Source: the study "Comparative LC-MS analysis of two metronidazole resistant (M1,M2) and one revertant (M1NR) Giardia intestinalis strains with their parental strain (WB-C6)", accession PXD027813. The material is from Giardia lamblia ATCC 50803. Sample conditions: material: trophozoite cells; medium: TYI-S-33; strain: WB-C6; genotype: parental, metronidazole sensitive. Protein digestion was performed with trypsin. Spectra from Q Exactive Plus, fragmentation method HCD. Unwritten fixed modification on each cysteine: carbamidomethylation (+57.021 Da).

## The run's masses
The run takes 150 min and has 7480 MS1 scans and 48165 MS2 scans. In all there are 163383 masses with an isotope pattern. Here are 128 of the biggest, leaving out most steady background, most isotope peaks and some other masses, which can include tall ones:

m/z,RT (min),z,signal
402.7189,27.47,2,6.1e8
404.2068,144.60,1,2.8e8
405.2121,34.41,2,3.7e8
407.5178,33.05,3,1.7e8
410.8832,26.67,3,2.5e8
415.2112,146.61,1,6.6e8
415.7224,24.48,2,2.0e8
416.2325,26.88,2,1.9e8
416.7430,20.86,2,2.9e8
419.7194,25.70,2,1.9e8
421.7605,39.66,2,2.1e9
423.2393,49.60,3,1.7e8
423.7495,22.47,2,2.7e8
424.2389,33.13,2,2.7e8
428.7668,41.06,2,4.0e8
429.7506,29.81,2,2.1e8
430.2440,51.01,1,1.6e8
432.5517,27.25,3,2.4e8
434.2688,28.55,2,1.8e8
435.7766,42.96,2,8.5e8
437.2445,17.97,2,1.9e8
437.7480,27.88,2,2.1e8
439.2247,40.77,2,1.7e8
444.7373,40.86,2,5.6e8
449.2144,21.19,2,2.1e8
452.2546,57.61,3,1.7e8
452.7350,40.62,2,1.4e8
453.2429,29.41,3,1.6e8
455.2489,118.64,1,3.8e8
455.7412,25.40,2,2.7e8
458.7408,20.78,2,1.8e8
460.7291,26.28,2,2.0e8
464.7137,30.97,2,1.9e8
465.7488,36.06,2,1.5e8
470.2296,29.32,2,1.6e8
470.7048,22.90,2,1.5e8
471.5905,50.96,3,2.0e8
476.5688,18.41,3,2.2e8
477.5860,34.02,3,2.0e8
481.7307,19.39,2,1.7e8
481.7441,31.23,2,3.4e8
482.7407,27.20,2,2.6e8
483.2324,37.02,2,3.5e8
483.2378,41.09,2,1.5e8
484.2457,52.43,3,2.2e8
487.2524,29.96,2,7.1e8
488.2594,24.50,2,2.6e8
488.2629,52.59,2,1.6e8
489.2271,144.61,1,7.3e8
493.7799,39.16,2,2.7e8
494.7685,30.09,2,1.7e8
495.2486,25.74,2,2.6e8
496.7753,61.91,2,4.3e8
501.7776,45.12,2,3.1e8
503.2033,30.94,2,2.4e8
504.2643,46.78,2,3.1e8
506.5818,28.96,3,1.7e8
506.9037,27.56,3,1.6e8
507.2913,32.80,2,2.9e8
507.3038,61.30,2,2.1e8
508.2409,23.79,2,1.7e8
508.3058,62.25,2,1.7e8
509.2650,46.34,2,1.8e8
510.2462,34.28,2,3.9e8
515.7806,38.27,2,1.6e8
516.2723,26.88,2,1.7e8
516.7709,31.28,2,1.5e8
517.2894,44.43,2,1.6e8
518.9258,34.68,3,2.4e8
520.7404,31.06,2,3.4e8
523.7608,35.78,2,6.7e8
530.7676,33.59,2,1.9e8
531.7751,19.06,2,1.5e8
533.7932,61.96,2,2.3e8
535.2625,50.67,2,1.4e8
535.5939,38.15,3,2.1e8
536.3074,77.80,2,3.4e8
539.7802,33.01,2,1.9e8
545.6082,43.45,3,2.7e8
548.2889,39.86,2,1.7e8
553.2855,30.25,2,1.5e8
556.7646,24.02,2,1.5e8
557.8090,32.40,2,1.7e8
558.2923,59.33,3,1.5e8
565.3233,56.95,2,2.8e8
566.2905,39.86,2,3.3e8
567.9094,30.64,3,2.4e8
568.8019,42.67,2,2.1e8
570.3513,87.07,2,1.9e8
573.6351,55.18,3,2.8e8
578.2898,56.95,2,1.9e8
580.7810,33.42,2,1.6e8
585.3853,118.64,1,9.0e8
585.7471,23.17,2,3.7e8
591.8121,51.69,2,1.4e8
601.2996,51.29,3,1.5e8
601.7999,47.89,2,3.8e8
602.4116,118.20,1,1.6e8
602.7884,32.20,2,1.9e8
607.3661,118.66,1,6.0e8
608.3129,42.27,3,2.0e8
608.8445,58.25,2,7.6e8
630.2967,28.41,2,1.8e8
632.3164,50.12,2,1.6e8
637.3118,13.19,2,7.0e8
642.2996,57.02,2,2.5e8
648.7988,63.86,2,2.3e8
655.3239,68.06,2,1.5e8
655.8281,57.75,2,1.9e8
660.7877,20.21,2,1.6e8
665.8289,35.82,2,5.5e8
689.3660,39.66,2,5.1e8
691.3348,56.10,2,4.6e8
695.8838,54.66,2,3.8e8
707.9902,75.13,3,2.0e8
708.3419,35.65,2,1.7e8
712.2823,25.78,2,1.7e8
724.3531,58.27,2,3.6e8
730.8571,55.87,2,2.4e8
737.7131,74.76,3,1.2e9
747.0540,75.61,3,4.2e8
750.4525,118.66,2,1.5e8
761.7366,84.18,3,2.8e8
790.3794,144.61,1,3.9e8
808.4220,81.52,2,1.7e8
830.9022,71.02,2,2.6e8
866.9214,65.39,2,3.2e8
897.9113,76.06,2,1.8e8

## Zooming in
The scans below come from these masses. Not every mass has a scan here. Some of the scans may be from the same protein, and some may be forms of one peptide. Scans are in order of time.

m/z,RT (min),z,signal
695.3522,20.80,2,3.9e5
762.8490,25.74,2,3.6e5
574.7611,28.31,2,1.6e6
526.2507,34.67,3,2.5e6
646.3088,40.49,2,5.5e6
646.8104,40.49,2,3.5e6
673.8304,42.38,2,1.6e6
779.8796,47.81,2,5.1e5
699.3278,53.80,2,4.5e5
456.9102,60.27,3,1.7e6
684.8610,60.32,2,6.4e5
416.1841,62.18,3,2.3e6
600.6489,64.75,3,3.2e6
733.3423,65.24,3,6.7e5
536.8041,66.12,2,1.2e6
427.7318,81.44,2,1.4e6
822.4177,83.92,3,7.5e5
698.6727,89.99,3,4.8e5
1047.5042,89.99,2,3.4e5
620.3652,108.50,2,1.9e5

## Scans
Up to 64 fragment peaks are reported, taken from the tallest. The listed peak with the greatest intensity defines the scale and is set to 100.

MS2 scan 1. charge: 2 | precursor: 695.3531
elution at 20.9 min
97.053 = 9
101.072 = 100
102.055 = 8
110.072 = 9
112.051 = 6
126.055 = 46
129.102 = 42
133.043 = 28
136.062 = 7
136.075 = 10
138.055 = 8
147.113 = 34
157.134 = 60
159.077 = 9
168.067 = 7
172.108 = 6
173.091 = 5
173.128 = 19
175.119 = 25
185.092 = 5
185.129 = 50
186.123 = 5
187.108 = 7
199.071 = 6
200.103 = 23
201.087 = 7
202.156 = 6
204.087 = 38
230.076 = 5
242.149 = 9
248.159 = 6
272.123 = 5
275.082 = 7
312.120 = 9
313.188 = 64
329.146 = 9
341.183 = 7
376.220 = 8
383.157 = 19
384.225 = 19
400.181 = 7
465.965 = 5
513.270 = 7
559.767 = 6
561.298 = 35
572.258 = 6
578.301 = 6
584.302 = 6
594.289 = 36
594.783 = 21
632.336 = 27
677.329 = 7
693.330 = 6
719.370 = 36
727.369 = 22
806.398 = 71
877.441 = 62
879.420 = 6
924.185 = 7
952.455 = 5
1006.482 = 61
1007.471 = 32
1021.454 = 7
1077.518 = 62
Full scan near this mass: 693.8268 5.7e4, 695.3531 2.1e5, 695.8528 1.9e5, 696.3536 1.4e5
Labelled peaks: 147.11 = y1 | 248.16 = y2 | 376.22 = y3 | 561.30 = y5 | 632.34 = y6 | 719.37 = y7 | 806.40 = y8 | 877.44 = y9 | 1006.48 = y10 | 1077.52 = y11 | 185.13 = b2 | 313.19 = b3 | 384.23 = b4 | 513.27 = b5 | 584.30 = b6 | 129.10 = y1-H2O | 594.29 = y12-H2O++ | 594.78 = y12-NH3++ | 157.13 = a2 | 159.08 = internal-AS | 172.11 = internal-QA-CO | 173.09 = internal-AE-CO | 200.10 = internal-QA | 201.09 = internal-AE | 242.15 = internal-LQ | 272.12 = internal-AEA | 329.15 = internal-QAE | 400.18 = internal-QAEA | 101.07 = Imm-Q | 102.06 = Imm-E
Suggested sequence: ALQAEASSAGQQTK (prob. 99%)
Protein: C2HC-type zinc-finger domain-containing protein (GL50803_0014069, A8BKJ5)

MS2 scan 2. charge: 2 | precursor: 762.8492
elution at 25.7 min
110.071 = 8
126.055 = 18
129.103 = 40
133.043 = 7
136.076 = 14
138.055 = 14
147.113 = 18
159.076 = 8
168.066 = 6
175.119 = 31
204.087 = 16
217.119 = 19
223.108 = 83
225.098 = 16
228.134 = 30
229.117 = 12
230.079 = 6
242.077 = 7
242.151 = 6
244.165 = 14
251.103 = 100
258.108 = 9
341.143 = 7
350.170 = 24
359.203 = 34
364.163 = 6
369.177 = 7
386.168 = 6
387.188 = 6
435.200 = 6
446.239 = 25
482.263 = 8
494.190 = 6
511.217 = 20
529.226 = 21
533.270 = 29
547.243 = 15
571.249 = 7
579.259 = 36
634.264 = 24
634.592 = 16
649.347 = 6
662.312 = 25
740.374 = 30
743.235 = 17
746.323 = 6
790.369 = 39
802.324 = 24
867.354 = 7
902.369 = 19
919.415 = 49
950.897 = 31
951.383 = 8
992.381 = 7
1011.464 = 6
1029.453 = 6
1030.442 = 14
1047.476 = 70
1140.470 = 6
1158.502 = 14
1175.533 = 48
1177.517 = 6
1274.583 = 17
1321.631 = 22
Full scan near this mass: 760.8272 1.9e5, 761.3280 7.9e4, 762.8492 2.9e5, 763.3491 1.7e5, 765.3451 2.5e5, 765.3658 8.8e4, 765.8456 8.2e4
Labelled peaks: 175.12 = y1 | 359.20 = y3 | 446.24 = y4 | 533.27 = y5 | 662.31 = y6 | 790.37 = y7 | 919.42 = y8 | 1047.48 = y9 | 1175.53 = y10 | 1274.58 = y11 | 251.10 = b2 | 350.17 = b3 | 1029.45 = y9-H2O | 1030.44 = y9-NH3 | 1158.50 = y10-NH3 | 579.26 = y10-H2O++ | 223.11 = a2 | 228.13 = internal-VQ | 258.11 = internal-QE | 386.17 = internal-QQE | 136.08 = Imm-Y
Suggested sequence: SYVQQEQESSPSR (prob. 99%)
Protein: C2HC-type zinc-finger domain-containing protein (GL50803_0014069, A8BKJ5)

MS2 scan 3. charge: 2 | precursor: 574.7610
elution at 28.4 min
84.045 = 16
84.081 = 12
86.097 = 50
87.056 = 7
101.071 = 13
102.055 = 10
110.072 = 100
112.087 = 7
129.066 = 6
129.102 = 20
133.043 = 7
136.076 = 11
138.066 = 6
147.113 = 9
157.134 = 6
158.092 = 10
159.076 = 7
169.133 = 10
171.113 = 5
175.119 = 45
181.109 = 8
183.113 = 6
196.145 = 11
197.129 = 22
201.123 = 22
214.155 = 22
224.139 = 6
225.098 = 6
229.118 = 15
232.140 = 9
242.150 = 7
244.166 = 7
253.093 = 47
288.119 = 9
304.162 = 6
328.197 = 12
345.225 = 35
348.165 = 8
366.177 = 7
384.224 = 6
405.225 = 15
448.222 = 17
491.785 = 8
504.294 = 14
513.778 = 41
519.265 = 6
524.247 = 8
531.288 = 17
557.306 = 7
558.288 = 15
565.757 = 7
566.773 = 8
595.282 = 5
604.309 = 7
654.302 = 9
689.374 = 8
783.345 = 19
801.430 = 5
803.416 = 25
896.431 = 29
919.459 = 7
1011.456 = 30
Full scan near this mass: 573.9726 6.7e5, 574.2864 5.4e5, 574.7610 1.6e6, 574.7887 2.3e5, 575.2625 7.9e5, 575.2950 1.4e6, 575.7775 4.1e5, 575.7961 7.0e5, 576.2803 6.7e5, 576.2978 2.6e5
Labelled peaks: 175.12 = y1 | 654.30 = y5 | 783.35 = y6 | 896.43 = y7 | 1011.46 = y8 | 253.09 = b2 | 366.18 = b3 | 158.09 = y1-NH3 | 348.17 = b3-H2O | 225.10 = a2 | 565.76 = p-H2O++ | 201.12 = internal-DI-CO | 229.12 = internal-DI | 84.05 = Imm-E-H2O | 86.10 = Imm-L/I | 101.07 = Imm-Q | 102.06 = Imm-E | 110.07 = Imm-H | 112.09 = Imm-R-NH3 | 136.08 = Imm-Y
Suggested sequence: HDIEYMGQR (prob. 99%)
Protein: Uncharacterized protein (GL50803_0012224, A0A644F6U2)

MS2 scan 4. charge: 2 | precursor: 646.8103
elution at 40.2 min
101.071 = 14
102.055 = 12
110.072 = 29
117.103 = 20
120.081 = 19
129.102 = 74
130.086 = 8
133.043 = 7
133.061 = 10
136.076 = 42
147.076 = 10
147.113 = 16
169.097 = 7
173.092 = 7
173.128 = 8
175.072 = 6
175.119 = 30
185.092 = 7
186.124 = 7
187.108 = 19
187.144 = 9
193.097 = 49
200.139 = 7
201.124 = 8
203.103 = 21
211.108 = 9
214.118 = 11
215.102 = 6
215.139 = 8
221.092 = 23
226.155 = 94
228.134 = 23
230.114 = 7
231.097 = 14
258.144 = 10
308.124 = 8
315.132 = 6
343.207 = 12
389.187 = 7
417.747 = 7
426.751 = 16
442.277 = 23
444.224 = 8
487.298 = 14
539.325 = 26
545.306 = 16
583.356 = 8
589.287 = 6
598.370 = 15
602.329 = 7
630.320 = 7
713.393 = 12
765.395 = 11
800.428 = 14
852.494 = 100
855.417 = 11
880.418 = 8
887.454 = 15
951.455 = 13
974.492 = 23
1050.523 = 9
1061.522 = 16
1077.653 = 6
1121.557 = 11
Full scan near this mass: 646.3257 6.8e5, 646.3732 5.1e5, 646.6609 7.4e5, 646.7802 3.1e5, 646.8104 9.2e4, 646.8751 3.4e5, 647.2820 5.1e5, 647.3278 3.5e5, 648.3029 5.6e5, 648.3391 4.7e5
Labelled peaks: 175.12 = y1 | 545.31 = y5 | 974.49 = y9 | 1061.52 = y10 | 231.10 = b2 | 203.10 = a2 | 102.06 = Imm-E
Suggested sequence: TESDNSLGAIER at M+1 (prob. 70%)
Protein: Uncharacterized protein (GL50803_0014864, A8B972), if the peptide is right

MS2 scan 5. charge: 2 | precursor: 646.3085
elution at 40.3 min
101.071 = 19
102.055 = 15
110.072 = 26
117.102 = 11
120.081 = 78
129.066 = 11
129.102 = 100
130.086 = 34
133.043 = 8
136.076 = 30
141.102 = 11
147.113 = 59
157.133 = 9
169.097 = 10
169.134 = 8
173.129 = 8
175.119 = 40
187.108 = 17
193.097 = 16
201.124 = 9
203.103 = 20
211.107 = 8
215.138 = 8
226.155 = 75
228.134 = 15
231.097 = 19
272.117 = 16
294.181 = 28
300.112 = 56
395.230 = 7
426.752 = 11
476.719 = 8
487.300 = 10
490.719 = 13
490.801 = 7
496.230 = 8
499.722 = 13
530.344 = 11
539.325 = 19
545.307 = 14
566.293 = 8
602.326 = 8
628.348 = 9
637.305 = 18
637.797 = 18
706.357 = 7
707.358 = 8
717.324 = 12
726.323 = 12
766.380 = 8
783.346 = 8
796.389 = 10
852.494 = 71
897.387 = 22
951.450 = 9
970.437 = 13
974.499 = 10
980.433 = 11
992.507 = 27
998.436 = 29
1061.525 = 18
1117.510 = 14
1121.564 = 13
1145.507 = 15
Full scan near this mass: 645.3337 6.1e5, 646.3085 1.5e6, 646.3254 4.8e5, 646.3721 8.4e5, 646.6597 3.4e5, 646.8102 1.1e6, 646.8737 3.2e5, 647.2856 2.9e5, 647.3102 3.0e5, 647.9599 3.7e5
Labelled peaks: 175.12 = y1 | 545.31 = y5 | 974.50 = y9 | 1061.53 = y10 | 231.10 = b2 | 1117.51 = b11 | 970.44 = b10-H2O | 203.10 = a2 | 637.31 = p-H2O++ | 637.80 = p-NH3++ | 102.06 = Imm-E
Suggested sequence: TESDNSLGAIER (prob. 90%)
Protein: Uncharacterized protein (GL50803_0014864, A8B972)

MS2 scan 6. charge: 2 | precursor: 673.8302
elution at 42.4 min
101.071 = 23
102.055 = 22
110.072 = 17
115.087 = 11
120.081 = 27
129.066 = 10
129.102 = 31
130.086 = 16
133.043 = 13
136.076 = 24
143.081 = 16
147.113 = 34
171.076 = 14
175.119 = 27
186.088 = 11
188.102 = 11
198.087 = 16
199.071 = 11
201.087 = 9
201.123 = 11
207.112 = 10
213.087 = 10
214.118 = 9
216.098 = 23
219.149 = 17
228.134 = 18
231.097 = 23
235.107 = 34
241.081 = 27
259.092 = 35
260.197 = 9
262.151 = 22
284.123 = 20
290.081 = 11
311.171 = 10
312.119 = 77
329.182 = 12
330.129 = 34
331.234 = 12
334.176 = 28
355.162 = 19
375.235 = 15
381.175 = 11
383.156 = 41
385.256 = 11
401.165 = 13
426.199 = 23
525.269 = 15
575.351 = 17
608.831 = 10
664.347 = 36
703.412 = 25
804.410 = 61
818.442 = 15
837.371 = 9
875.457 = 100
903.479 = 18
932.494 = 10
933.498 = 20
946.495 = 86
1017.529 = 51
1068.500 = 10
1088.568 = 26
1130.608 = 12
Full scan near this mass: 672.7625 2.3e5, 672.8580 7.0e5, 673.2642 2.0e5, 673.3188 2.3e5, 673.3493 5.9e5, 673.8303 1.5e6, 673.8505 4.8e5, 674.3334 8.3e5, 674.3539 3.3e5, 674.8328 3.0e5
Labelled peaks: 175.12 = y1 | 262.15 = y2 | 375.24 = y3 | 575.35 = y5 | 703.41 = y6 | 818.44 = y7 | 875.46 = y8 | 946.50 = y9 | 1017.53 = y10 | 1088.57 = y11 | 259.09 = b2 | 330.13 = b3 | 401.17 = b4 | 241.08 = b2-H2O | 312.12 = b3-H2O | 383.16 = b4-H2O | 102.06 = a1 | 231.10 = a2 | 115.09 = internal-AA-CO | 129.07 = internal-AG | 143.08 = internal-AA | 188.10 = internal-QS-CO | 198.09 = internal-QS-H2O | 201.09 = internal-EA | 201.12 = internal-SL | 214.12 = internal-AAA | 216.10 = internal-QS | 311.17 = internal-QSL-H2O | 329.18 = internal-QSL | 101.07 = Imm-Q
Suggested sequence: EEAAAGDQSLLSR (prob. 99%)
Protein: Uncharacterized protein (GL50803_0017474, A8BFB7)

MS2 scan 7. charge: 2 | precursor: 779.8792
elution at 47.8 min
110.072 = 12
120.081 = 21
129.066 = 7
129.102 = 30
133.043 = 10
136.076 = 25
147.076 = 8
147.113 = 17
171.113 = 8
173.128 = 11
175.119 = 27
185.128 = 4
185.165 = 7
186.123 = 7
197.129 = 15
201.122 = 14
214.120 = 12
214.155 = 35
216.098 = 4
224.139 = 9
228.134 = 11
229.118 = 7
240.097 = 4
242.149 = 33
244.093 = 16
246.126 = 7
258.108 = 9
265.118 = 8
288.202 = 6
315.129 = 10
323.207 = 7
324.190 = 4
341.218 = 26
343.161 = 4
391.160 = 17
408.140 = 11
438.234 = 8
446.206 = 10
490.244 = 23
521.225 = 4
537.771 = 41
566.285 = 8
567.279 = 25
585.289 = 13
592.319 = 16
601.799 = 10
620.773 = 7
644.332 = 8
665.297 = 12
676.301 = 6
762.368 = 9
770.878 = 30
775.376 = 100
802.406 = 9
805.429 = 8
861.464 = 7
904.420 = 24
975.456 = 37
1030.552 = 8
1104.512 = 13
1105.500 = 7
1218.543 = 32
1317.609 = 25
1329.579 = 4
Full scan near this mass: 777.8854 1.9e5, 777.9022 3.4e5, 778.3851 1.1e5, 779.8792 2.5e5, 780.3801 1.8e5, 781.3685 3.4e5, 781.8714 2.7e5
Labelled peaks: 175.12 = y1 | 490.24 = y4 | 775.38 = y7 | 904.42 = y8 | 975.46 = y9 | 1218.54 = y11 | 1317.61 = y12 | 242.15 = b2 | 341.22 = b3 | 224.14 = b2-H2O | 323.21 = b3-H2O | 324.19 = b3-NH3 | 438.23 = b4-NH3 | 567.28 = b5-NH3 | 214.16 = a2 | 770.88 = p-H2O++ | 186.12 = internal-VN-CO | 214.12 = internal-VN | 216.10 = internal-NE-CO | 244.09 = internal-NE | 315.13 = internal-NEA | 343.16 = internal-VNE
Suggested sequence: QLVNEAEPSTPMSR (prob. 99%)
Protein: C2HC-type zinc-finger domain-containing protein (GL50803_0014069, A8BKJ5)

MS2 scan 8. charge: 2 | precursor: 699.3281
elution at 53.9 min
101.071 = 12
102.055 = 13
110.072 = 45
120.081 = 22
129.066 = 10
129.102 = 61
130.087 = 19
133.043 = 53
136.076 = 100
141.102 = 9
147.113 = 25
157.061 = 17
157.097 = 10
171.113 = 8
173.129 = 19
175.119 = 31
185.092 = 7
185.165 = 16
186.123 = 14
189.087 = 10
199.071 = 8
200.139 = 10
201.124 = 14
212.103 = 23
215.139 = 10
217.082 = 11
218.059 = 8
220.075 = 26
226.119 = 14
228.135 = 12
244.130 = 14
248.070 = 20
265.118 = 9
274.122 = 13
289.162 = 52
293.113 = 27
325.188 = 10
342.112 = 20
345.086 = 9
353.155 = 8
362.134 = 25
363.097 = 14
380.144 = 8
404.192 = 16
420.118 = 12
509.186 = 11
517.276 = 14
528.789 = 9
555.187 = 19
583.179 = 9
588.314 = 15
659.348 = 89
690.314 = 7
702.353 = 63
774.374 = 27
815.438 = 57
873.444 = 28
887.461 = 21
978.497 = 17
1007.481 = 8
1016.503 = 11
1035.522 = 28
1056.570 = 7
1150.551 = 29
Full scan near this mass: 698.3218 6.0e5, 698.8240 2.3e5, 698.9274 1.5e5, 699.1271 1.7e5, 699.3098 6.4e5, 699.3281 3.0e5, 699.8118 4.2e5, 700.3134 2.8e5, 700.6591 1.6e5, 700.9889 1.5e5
Labelled peaks: 175.12 = y1 | 289.16 = y2 | 659.35 = y6 | 774.37 = y7 | 887.46 = y8 | 1016.50 = y9 | 217.08 = b2 | 380.14 = b3 | 509.19 = b4 | 199.07 = b2-H2O | 362.13 = b3-H2O | 189.09 = a2 | 102.06 = Imm-E | 136.08 = Imm-Y
Suggested sequence: DTYELDPSSVNR at M+2 (prob. 99%)
Protein: Uncharacterized protein (GL50803_0017474, A8BFB7)

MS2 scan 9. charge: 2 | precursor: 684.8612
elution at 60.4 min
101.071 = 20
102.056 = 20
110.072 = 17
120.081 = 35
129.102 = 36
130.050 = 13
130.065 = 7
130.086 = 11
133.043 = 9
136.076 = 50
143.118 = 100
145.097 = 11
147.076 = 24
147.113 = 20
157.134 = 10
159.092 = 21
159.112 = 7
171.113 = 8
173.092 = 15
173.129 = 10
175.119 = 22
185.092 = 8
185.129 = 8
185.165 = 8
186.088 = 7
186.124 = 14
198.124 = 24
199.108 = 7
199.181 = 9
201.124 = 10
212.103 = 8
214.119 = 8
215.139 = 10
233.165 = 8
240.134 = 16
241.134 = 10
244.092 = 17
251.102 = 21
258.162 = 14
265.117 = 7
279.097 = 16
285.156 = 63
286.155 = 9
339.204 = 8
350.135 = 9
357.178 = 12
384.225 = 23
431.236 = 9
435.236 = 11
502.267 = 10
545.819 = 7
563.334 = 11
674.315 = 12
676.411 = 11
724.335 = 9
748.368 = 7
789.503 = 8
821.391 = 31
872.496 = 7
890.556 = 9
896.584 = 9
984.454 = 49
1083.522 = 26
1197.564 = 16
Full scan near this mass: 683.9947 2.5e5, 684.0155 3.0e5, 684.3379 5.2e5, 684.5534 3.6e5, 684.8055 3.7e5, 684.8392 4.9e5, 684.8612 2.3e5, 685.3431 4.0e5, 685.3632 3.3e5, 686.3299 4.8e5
Labelled peaks: 175.12 = y1 | 435.24 = y3 | 563.33 = y4 | 676.41 = y5 | 789.50 = y6 | 890.56 = y7 | 545.82 = y9++ | 279.10 = b2 | 350.14 = b3 | 251.10 = a2 | 102.06 = Imm-E | 136.08 = Imm-Y
Suggested sequence: DYAETLIKPYR (prob. 99%)
Protein: ATPase ASNA1 homolog (GL50803_7953, A8B3G9)

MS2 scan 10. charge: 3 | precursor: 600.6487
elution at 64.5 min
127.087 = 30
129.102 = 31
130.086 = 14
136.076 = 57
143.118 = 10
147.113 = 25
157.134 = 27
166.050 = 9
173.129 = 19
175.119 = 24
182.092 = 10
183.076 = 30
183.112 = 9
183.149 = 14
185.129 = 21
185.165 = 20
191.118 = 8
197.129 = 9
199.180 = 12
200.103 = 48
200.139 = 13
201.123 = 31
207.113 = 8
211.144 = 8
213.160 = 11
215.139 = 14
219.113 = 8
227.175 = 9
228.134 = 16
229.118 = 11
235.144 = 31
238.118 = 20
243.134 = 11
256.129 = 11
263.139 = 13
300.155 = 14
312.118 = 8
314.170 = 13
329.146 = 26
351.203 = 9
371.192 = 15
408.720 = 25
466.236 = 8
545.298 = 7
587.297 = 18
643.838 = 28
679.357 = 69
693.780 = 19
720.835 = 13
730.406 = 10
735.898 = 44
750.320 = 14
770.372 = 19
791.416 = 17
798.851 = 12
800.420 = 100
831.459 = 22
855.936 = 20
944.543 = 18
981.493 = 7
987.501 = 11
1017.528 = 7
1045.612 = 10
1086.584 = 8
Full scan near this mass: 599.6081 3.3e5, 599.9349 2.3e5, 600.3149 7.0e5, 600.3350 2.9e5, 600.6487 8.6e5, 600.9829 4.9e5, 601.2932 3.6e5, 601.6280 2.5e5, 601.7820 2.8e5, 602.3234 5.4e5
Labelled peaks: 175.12 = y1 | 408.72 = y6++ | 466.24 = y7++ | 587.30 = y9++ | 643.84 = y10++ | 679.36 = y11++ | 735.90 = y12++ | 800.42 = y13++ | 200.10 = b2 | 329.15 = b3 | 791.42 = y13-H2O++ | 855.94 = y14-NH3++ | 182.09 = b2-H2O | 183.08 = b2-NH3 | 312.12 = b3-NH3 | 314.17 = internal-EIA | 371.19 = internal-QEI
Suggested sequence: AQEIALLEDNEELRR at M+1 (prob. 99%)
Protein: Uncharacterized protein (GL50803_0012224, A0A644F6U2)

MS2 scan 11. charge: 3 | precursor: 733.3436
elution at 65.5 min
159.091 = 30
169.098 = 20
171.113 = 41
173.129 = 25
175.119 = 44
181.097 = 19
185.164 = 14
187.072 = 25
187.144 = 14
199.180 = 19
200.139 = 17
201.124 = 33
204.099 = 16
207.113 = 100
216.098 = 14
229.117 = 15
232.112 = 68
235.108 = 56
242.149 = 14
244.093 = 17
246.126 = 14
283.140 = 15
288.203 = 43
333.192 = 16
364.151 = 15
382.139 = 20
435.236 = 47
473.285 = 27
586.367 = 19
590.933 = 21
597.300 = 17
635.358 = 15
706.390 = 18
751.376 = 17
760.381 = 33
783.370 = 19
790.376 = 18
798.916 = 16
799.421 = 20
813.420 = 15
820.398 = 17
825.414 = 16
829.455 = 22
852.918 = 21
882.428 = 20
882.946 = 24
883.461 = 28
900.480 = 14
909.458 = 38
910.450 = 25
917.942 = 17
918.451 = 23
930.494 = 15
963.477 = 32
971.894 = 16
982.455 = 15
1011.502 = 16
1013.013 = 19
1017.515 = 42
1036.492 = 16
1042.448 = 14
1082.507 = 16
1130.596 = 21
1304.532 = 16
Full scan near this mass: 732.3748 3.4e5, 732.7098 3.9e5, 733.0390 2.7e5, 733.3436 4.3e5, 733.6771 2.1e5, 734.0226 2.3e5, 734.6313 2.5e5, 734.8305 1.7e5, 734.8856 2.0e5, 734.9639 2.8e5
Labelled peaks: 175.12 = y1 | 435.24 = y3 | 635.36 = y5 | 706.39 = y6 | 1017.52 = y9 | 1130.60 = y10 | 751.38 = y13++ | 882.43 = y15++ | 917.94 = y16++ | 982.46 = y17++ | 235.11 = b2 | 364.15 = b3 | 207.11 = a2 | 918.45 = y16++ 13C
Suggested sequence: AYEADFNEQISSHATVPYR (prob. 99%)
Protein: Uncharacterized protein (GL50803_0012224, A0A644F6U2)

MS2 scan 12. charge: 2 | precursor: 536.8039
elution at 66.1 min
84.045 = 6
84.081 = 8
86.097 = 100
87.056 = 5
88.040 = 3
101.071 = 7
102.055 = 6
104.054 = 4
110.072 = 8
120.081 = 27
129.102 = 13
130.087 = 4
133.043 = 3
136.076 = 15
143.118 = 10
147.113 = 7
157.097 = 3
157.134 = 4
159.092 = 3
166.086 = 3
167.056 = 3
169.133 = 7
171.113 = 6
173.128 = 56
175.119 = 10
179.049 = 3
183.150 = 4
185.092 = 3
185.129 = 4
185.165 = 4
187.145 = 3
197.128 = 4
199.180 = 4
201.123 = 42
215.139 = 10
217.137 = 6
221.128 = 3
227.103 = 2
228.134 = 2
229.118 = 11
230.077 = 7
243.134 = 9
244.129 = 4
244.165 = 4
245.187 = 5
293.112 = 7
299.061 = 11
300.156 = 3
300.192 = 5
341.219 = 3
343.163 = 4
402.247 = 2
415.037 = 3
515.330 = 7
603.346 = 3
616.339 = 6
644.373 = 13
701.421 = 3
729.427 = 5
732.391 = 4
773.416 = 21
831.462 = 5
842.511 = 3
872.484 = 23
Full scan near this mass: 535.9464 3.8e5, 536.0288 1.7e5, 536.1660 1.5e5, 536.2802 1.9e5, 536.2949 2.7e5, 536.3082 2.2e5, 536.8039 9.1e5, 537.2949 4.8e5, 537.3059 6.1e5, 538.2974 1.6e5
Labelled peaks: 175.12 = y1 | 402.25 = y3 | 515.33 = y4 | 644.37 = y5 | 773.42 = y6 | 872.48 = y7 | 201.12 = b2 | 300.19 = b3 | 173.13 = a2 | 215.14 = internal-EL-CO | 228.13 = internal-LN | 229.12 = internal-VE | 243.13 = internal-EL | 341.22 = internal-LNI | 84.05 = Imm-E-H2O | 86.10 = Imm-L/I | 87.06 = Imm-N | 102.06 = Imm-E
Suggested sequence: SIVEELNIR (prob. 99%)
Protein: Uncharacterized protein (GL50803_0017474, A8BFB7)

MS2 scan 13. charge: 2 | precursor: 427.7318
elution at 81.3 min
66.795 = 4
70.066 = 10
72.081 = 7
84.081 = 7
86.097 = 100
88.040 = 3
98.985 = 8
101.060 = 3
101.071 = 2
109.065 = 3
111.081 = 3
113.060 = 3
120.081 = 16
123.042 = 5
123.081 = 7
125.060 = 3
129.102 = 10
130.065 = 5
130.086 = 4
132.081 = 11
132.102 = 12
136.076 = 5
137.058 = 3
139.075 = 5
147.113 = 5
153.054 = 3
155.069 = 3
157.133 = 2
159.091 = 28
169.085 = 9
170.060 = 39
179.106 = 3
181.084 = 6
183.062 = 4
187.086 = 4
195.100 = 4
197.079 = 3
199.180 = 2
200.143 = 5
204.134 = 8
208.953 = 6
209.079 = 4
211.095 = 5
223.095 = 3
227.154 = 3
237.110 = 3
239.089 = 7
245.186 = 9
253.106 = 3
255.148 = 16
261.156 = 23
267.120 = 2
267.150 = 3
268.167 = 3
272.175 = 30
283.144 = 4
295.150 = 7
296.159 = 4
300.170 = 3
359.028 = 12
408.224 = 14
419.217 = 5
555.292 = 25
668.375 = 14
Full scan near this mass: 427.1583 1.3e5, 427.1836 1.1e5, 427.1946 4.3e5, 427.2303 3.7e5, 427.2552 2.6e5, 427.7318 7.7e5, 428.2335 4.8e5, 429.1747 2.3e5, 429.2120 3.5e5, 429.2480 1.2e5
Labelled peaks: 147.11 = y1 | 204.13 = y2 | 261.16 = y3 | 408.22 = y4 | 555.29 = y5 | 668.38 = y6 | 300.17 = b2 | 129.10 = y1-H2O | 130.09 = y1-NH3 | 272.18 = a2 | 419.22 = p-NH3++ | 84.08 = Imm-K-NH3 | 86.10 = Imm-L/I | 120.08 = Imm-F | 159.09 = Imm-W
Suggested sequence: WIFFGGK (prob. 99%)
Protein: ATPase ASNA1 homolog (GL50803_7953, A8B3G9)

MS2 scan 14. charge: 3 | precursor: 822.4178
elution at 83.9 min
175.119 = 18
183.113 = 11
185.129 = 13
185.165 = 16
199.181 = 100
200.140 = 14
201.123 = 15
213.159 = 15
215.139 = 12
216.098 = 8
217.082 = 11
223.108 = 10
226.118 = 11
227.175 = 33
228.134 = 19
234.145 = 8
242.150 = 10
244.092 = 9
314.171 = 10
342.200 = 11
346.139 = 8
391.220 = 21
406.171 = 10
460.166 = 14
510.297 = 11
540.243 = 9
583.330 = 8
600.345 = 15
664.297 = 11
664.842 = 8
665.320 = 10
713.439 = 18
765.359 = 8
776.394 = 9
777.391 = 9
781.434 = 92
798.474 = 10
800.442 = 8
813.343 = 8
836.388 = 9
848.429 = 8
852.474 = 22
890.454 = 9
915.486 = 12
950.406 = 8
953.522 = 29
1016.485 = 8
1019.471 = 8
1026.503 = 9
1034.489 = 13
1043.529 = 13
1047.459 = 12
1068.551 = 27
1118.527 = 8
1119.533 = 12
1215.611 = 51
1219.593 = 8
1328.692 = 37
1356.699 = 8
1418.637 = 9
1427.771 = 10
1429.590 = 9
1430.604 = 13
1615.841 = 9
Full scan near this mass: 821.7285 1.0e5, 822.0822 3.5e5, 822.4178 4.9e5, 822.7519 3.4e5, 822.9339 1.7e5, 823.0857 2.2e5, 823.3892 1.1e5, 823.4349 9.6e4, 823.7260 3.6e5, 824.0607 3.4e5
Labelled peaks: 175.12 = y1 | 583.33 = y5 | 781.43 = y7 | 391.22 = y7++ | 852.47 = y8 | 953.52 = y9 | 1068.55 = y10 | 1215.61 = y11 | 1328.69 = y12 | 664.84 = y12++ | 1427.77 = y13 | 1615.84 = y15 | 1119.53 = y20++ | 227.18 = b2 | 342.20 = b3 | 1019.47 = b9-H2O | 1118.53 = b10-H2O | 199.18 = a2 | 183.11 = internal-TV-H2O | 185.17 = internal-VI-CO | 201.12 = internal-TV | 213.16 = internal-VI | 215.14 = internal-TL | 216.10 = internal-TN | 217.08 = internal-DT | 244.09 = internal-NE | 460.17 = internal-DTNE
Suggested sequence: LIDTNEYSTVIFDTAPTGHTLR at M+1 (prob. 99%)
Protein: ATPase ASNA1 homolog (GL50803_7953, A8B3G9)

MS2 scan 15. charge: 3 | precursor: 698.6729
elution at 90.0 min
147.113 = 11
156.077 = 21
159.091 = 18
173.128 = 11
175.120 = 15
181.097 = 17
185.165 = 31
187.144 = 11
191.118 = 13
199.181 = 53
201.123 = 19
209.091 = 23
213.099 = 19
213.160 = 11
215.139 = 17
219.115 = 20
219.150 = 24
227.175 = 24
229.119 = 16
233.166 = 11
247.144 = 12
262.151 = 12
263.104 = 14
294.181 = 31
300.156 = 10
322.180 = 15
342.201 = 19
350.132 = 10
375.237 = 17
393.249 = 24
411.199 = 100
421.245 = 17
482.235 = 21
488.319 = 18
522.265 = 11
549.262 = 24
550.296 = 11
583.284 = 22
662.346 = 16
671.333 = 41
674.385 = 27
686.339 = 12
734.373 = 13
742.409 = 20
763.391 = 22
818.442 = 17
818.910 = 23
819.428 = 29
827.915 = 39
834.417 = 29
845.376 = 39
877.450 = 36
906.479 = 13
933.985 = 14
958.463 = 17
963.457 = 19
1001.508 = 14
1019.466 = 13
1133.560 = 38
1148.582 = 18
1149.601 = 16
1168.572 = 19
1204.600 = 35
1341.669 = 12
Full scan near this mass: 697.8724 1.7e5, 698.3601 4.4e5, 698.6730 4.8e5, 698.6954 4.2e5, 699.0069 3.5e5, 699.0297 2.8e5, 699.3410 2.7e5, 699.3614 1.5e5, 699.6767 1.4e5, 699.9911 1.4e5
Labelled peaks: 156.08 = y1 | 213.10 = y2 | 411.20 = y4 | 482.24 = y5 | 583.28 = y6 | 845.38 = y8 | 958.46 = y9 | 227.18 = b2 | 342.20 = b3 | 686.34 = b6 | 1019.47 = b9-H2O | 199.18 = a2
Suggested sequence: LIDTNEYSTVIFDTAPTGH (prob. 99%)
Protein: ATPase ASNA1 homolog (GL50803_7953, A8B3G9)

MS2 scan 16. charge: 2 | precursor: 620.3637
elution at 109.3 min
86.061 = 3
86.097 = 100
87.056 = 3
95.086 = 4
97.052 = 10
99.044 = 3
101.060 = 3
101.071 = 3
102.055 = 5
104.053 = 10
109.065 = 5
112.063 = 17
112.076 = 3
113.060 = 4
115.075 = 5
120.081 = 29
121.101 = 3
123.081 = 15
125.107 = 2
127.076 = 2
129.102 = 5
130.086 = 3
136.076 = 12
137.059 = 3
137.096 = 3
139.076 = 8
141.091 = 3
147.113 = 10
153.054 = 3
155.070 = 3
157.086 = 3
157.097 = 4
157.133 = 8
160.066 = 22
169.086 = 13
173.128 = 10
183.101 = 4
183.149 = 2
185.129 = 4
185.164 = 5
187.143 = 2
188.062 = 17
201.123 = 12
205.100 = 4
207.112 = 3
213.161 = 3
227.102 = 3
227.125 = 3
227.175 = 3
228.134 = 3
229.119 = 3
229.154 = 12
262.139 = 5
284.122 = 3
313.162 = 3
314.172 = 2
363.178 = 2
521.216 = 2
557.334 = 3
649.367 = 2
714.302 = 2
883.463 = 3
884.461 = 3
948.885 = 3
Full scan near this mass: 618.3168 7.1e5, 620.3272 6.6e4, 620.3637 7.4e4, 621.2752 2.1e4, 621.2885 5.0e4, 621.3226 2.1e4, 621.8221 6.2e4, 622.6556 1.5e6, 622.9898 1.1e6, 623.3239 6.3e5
Labelled peaks: no ion series assigned
Suggested sequence: unassigned

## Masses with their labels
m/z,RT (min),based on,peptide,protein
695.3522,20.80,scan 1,ALQAEASSAGQQTK,C2HC-type zinc-finger domain-containing protein (A8BKJ5)
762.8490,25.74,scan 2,SYVQQEQESSPSR,C2HC-type zinc-finger domain-containing protein (A8BKJ5)
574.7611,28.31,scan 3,HDIEYMGQR,Uncharacterized protein (A0A644F6U2)
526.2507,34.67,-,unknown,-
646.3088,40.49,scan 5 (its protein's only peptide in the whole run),TESDNSLGAIER,Uncharacterized protein (A8B972) (rests on one peptide)
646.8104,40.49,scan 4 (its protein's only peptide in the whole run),TESDNSLGAIER at M+1 (uncertain),"Uncharacterized protein (A8B972), if the peptide is right (rests on one peptide)"
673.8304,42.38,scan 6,EEAAAGDQSLLSR,Uncharacterized protein (A8BFB7)
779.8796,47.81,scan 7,QLVNEAEPSTPMSR,C2HC-type zinc-finger domain-containing protein (A8BKJ5)
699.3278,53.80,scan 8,DTYELDPSSVNR at M+2,Uncharacterized protein (A8BFB7)
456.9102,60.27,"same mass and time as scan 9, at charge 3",DYAETLIKPYR,GL50803_7953
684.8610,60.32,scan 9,DYAETLIKPYR,GL50803_7953
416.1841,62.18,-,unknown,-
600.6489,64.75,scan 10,AQEIALLEDNEELRR at M+1,Uncharacterized protein (A0A644F6U2)
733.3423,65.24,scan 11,AYEADFNEQISSHATVPYR,Uncharacterized protein (A0A644F6U2)
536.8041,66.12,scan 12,SIVEELNIR,Uncharacterized protein (A8BFB7)
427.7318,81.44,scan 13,WIFFGGK,GL50803_7953
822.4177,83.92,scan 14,LIDTNEYSTVIFDTAPTGHTLR at M+1,GL50803_7953
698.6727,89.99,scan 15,LIDTNEYSTVIFDTAPTGH,GL50803_7953
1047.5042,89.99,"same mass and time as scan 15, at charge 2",LIDTNEYSTVIFDTAPTGH,GL50803_7953
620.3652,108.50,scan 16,unknown,-

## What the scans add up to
- Scans 1, 2 and 7: 3 peptides of C2HC-type zinc-finger domain-containing protein (GL50803_0014069, A8BKJ5). These scans cover residues 27-40, 76-88 and 157-170 of its 399 residues.
- Scans 3, 10 and 11: 3 peptides of Uncharacterized protein (GL50803_0012224, A0A644F6U2). These scans cover residues 206-220 and 245-272 of its 289 residues.
- Scans 6, 8 and 12: 3 peptides of Uncharacterized protein (GL50803_0017474, A8BFB7). These scans cover residues 89-100, 338-346 and 414-426 of its 605 residues.
- Scans 9, 13, 14 and 15: 4 peptides of ATPase ASNA1 homolog (GL50803_7953, A8B3G9). These scans cover residues 16-22, 152-173 and 331-341 of its 354 residues.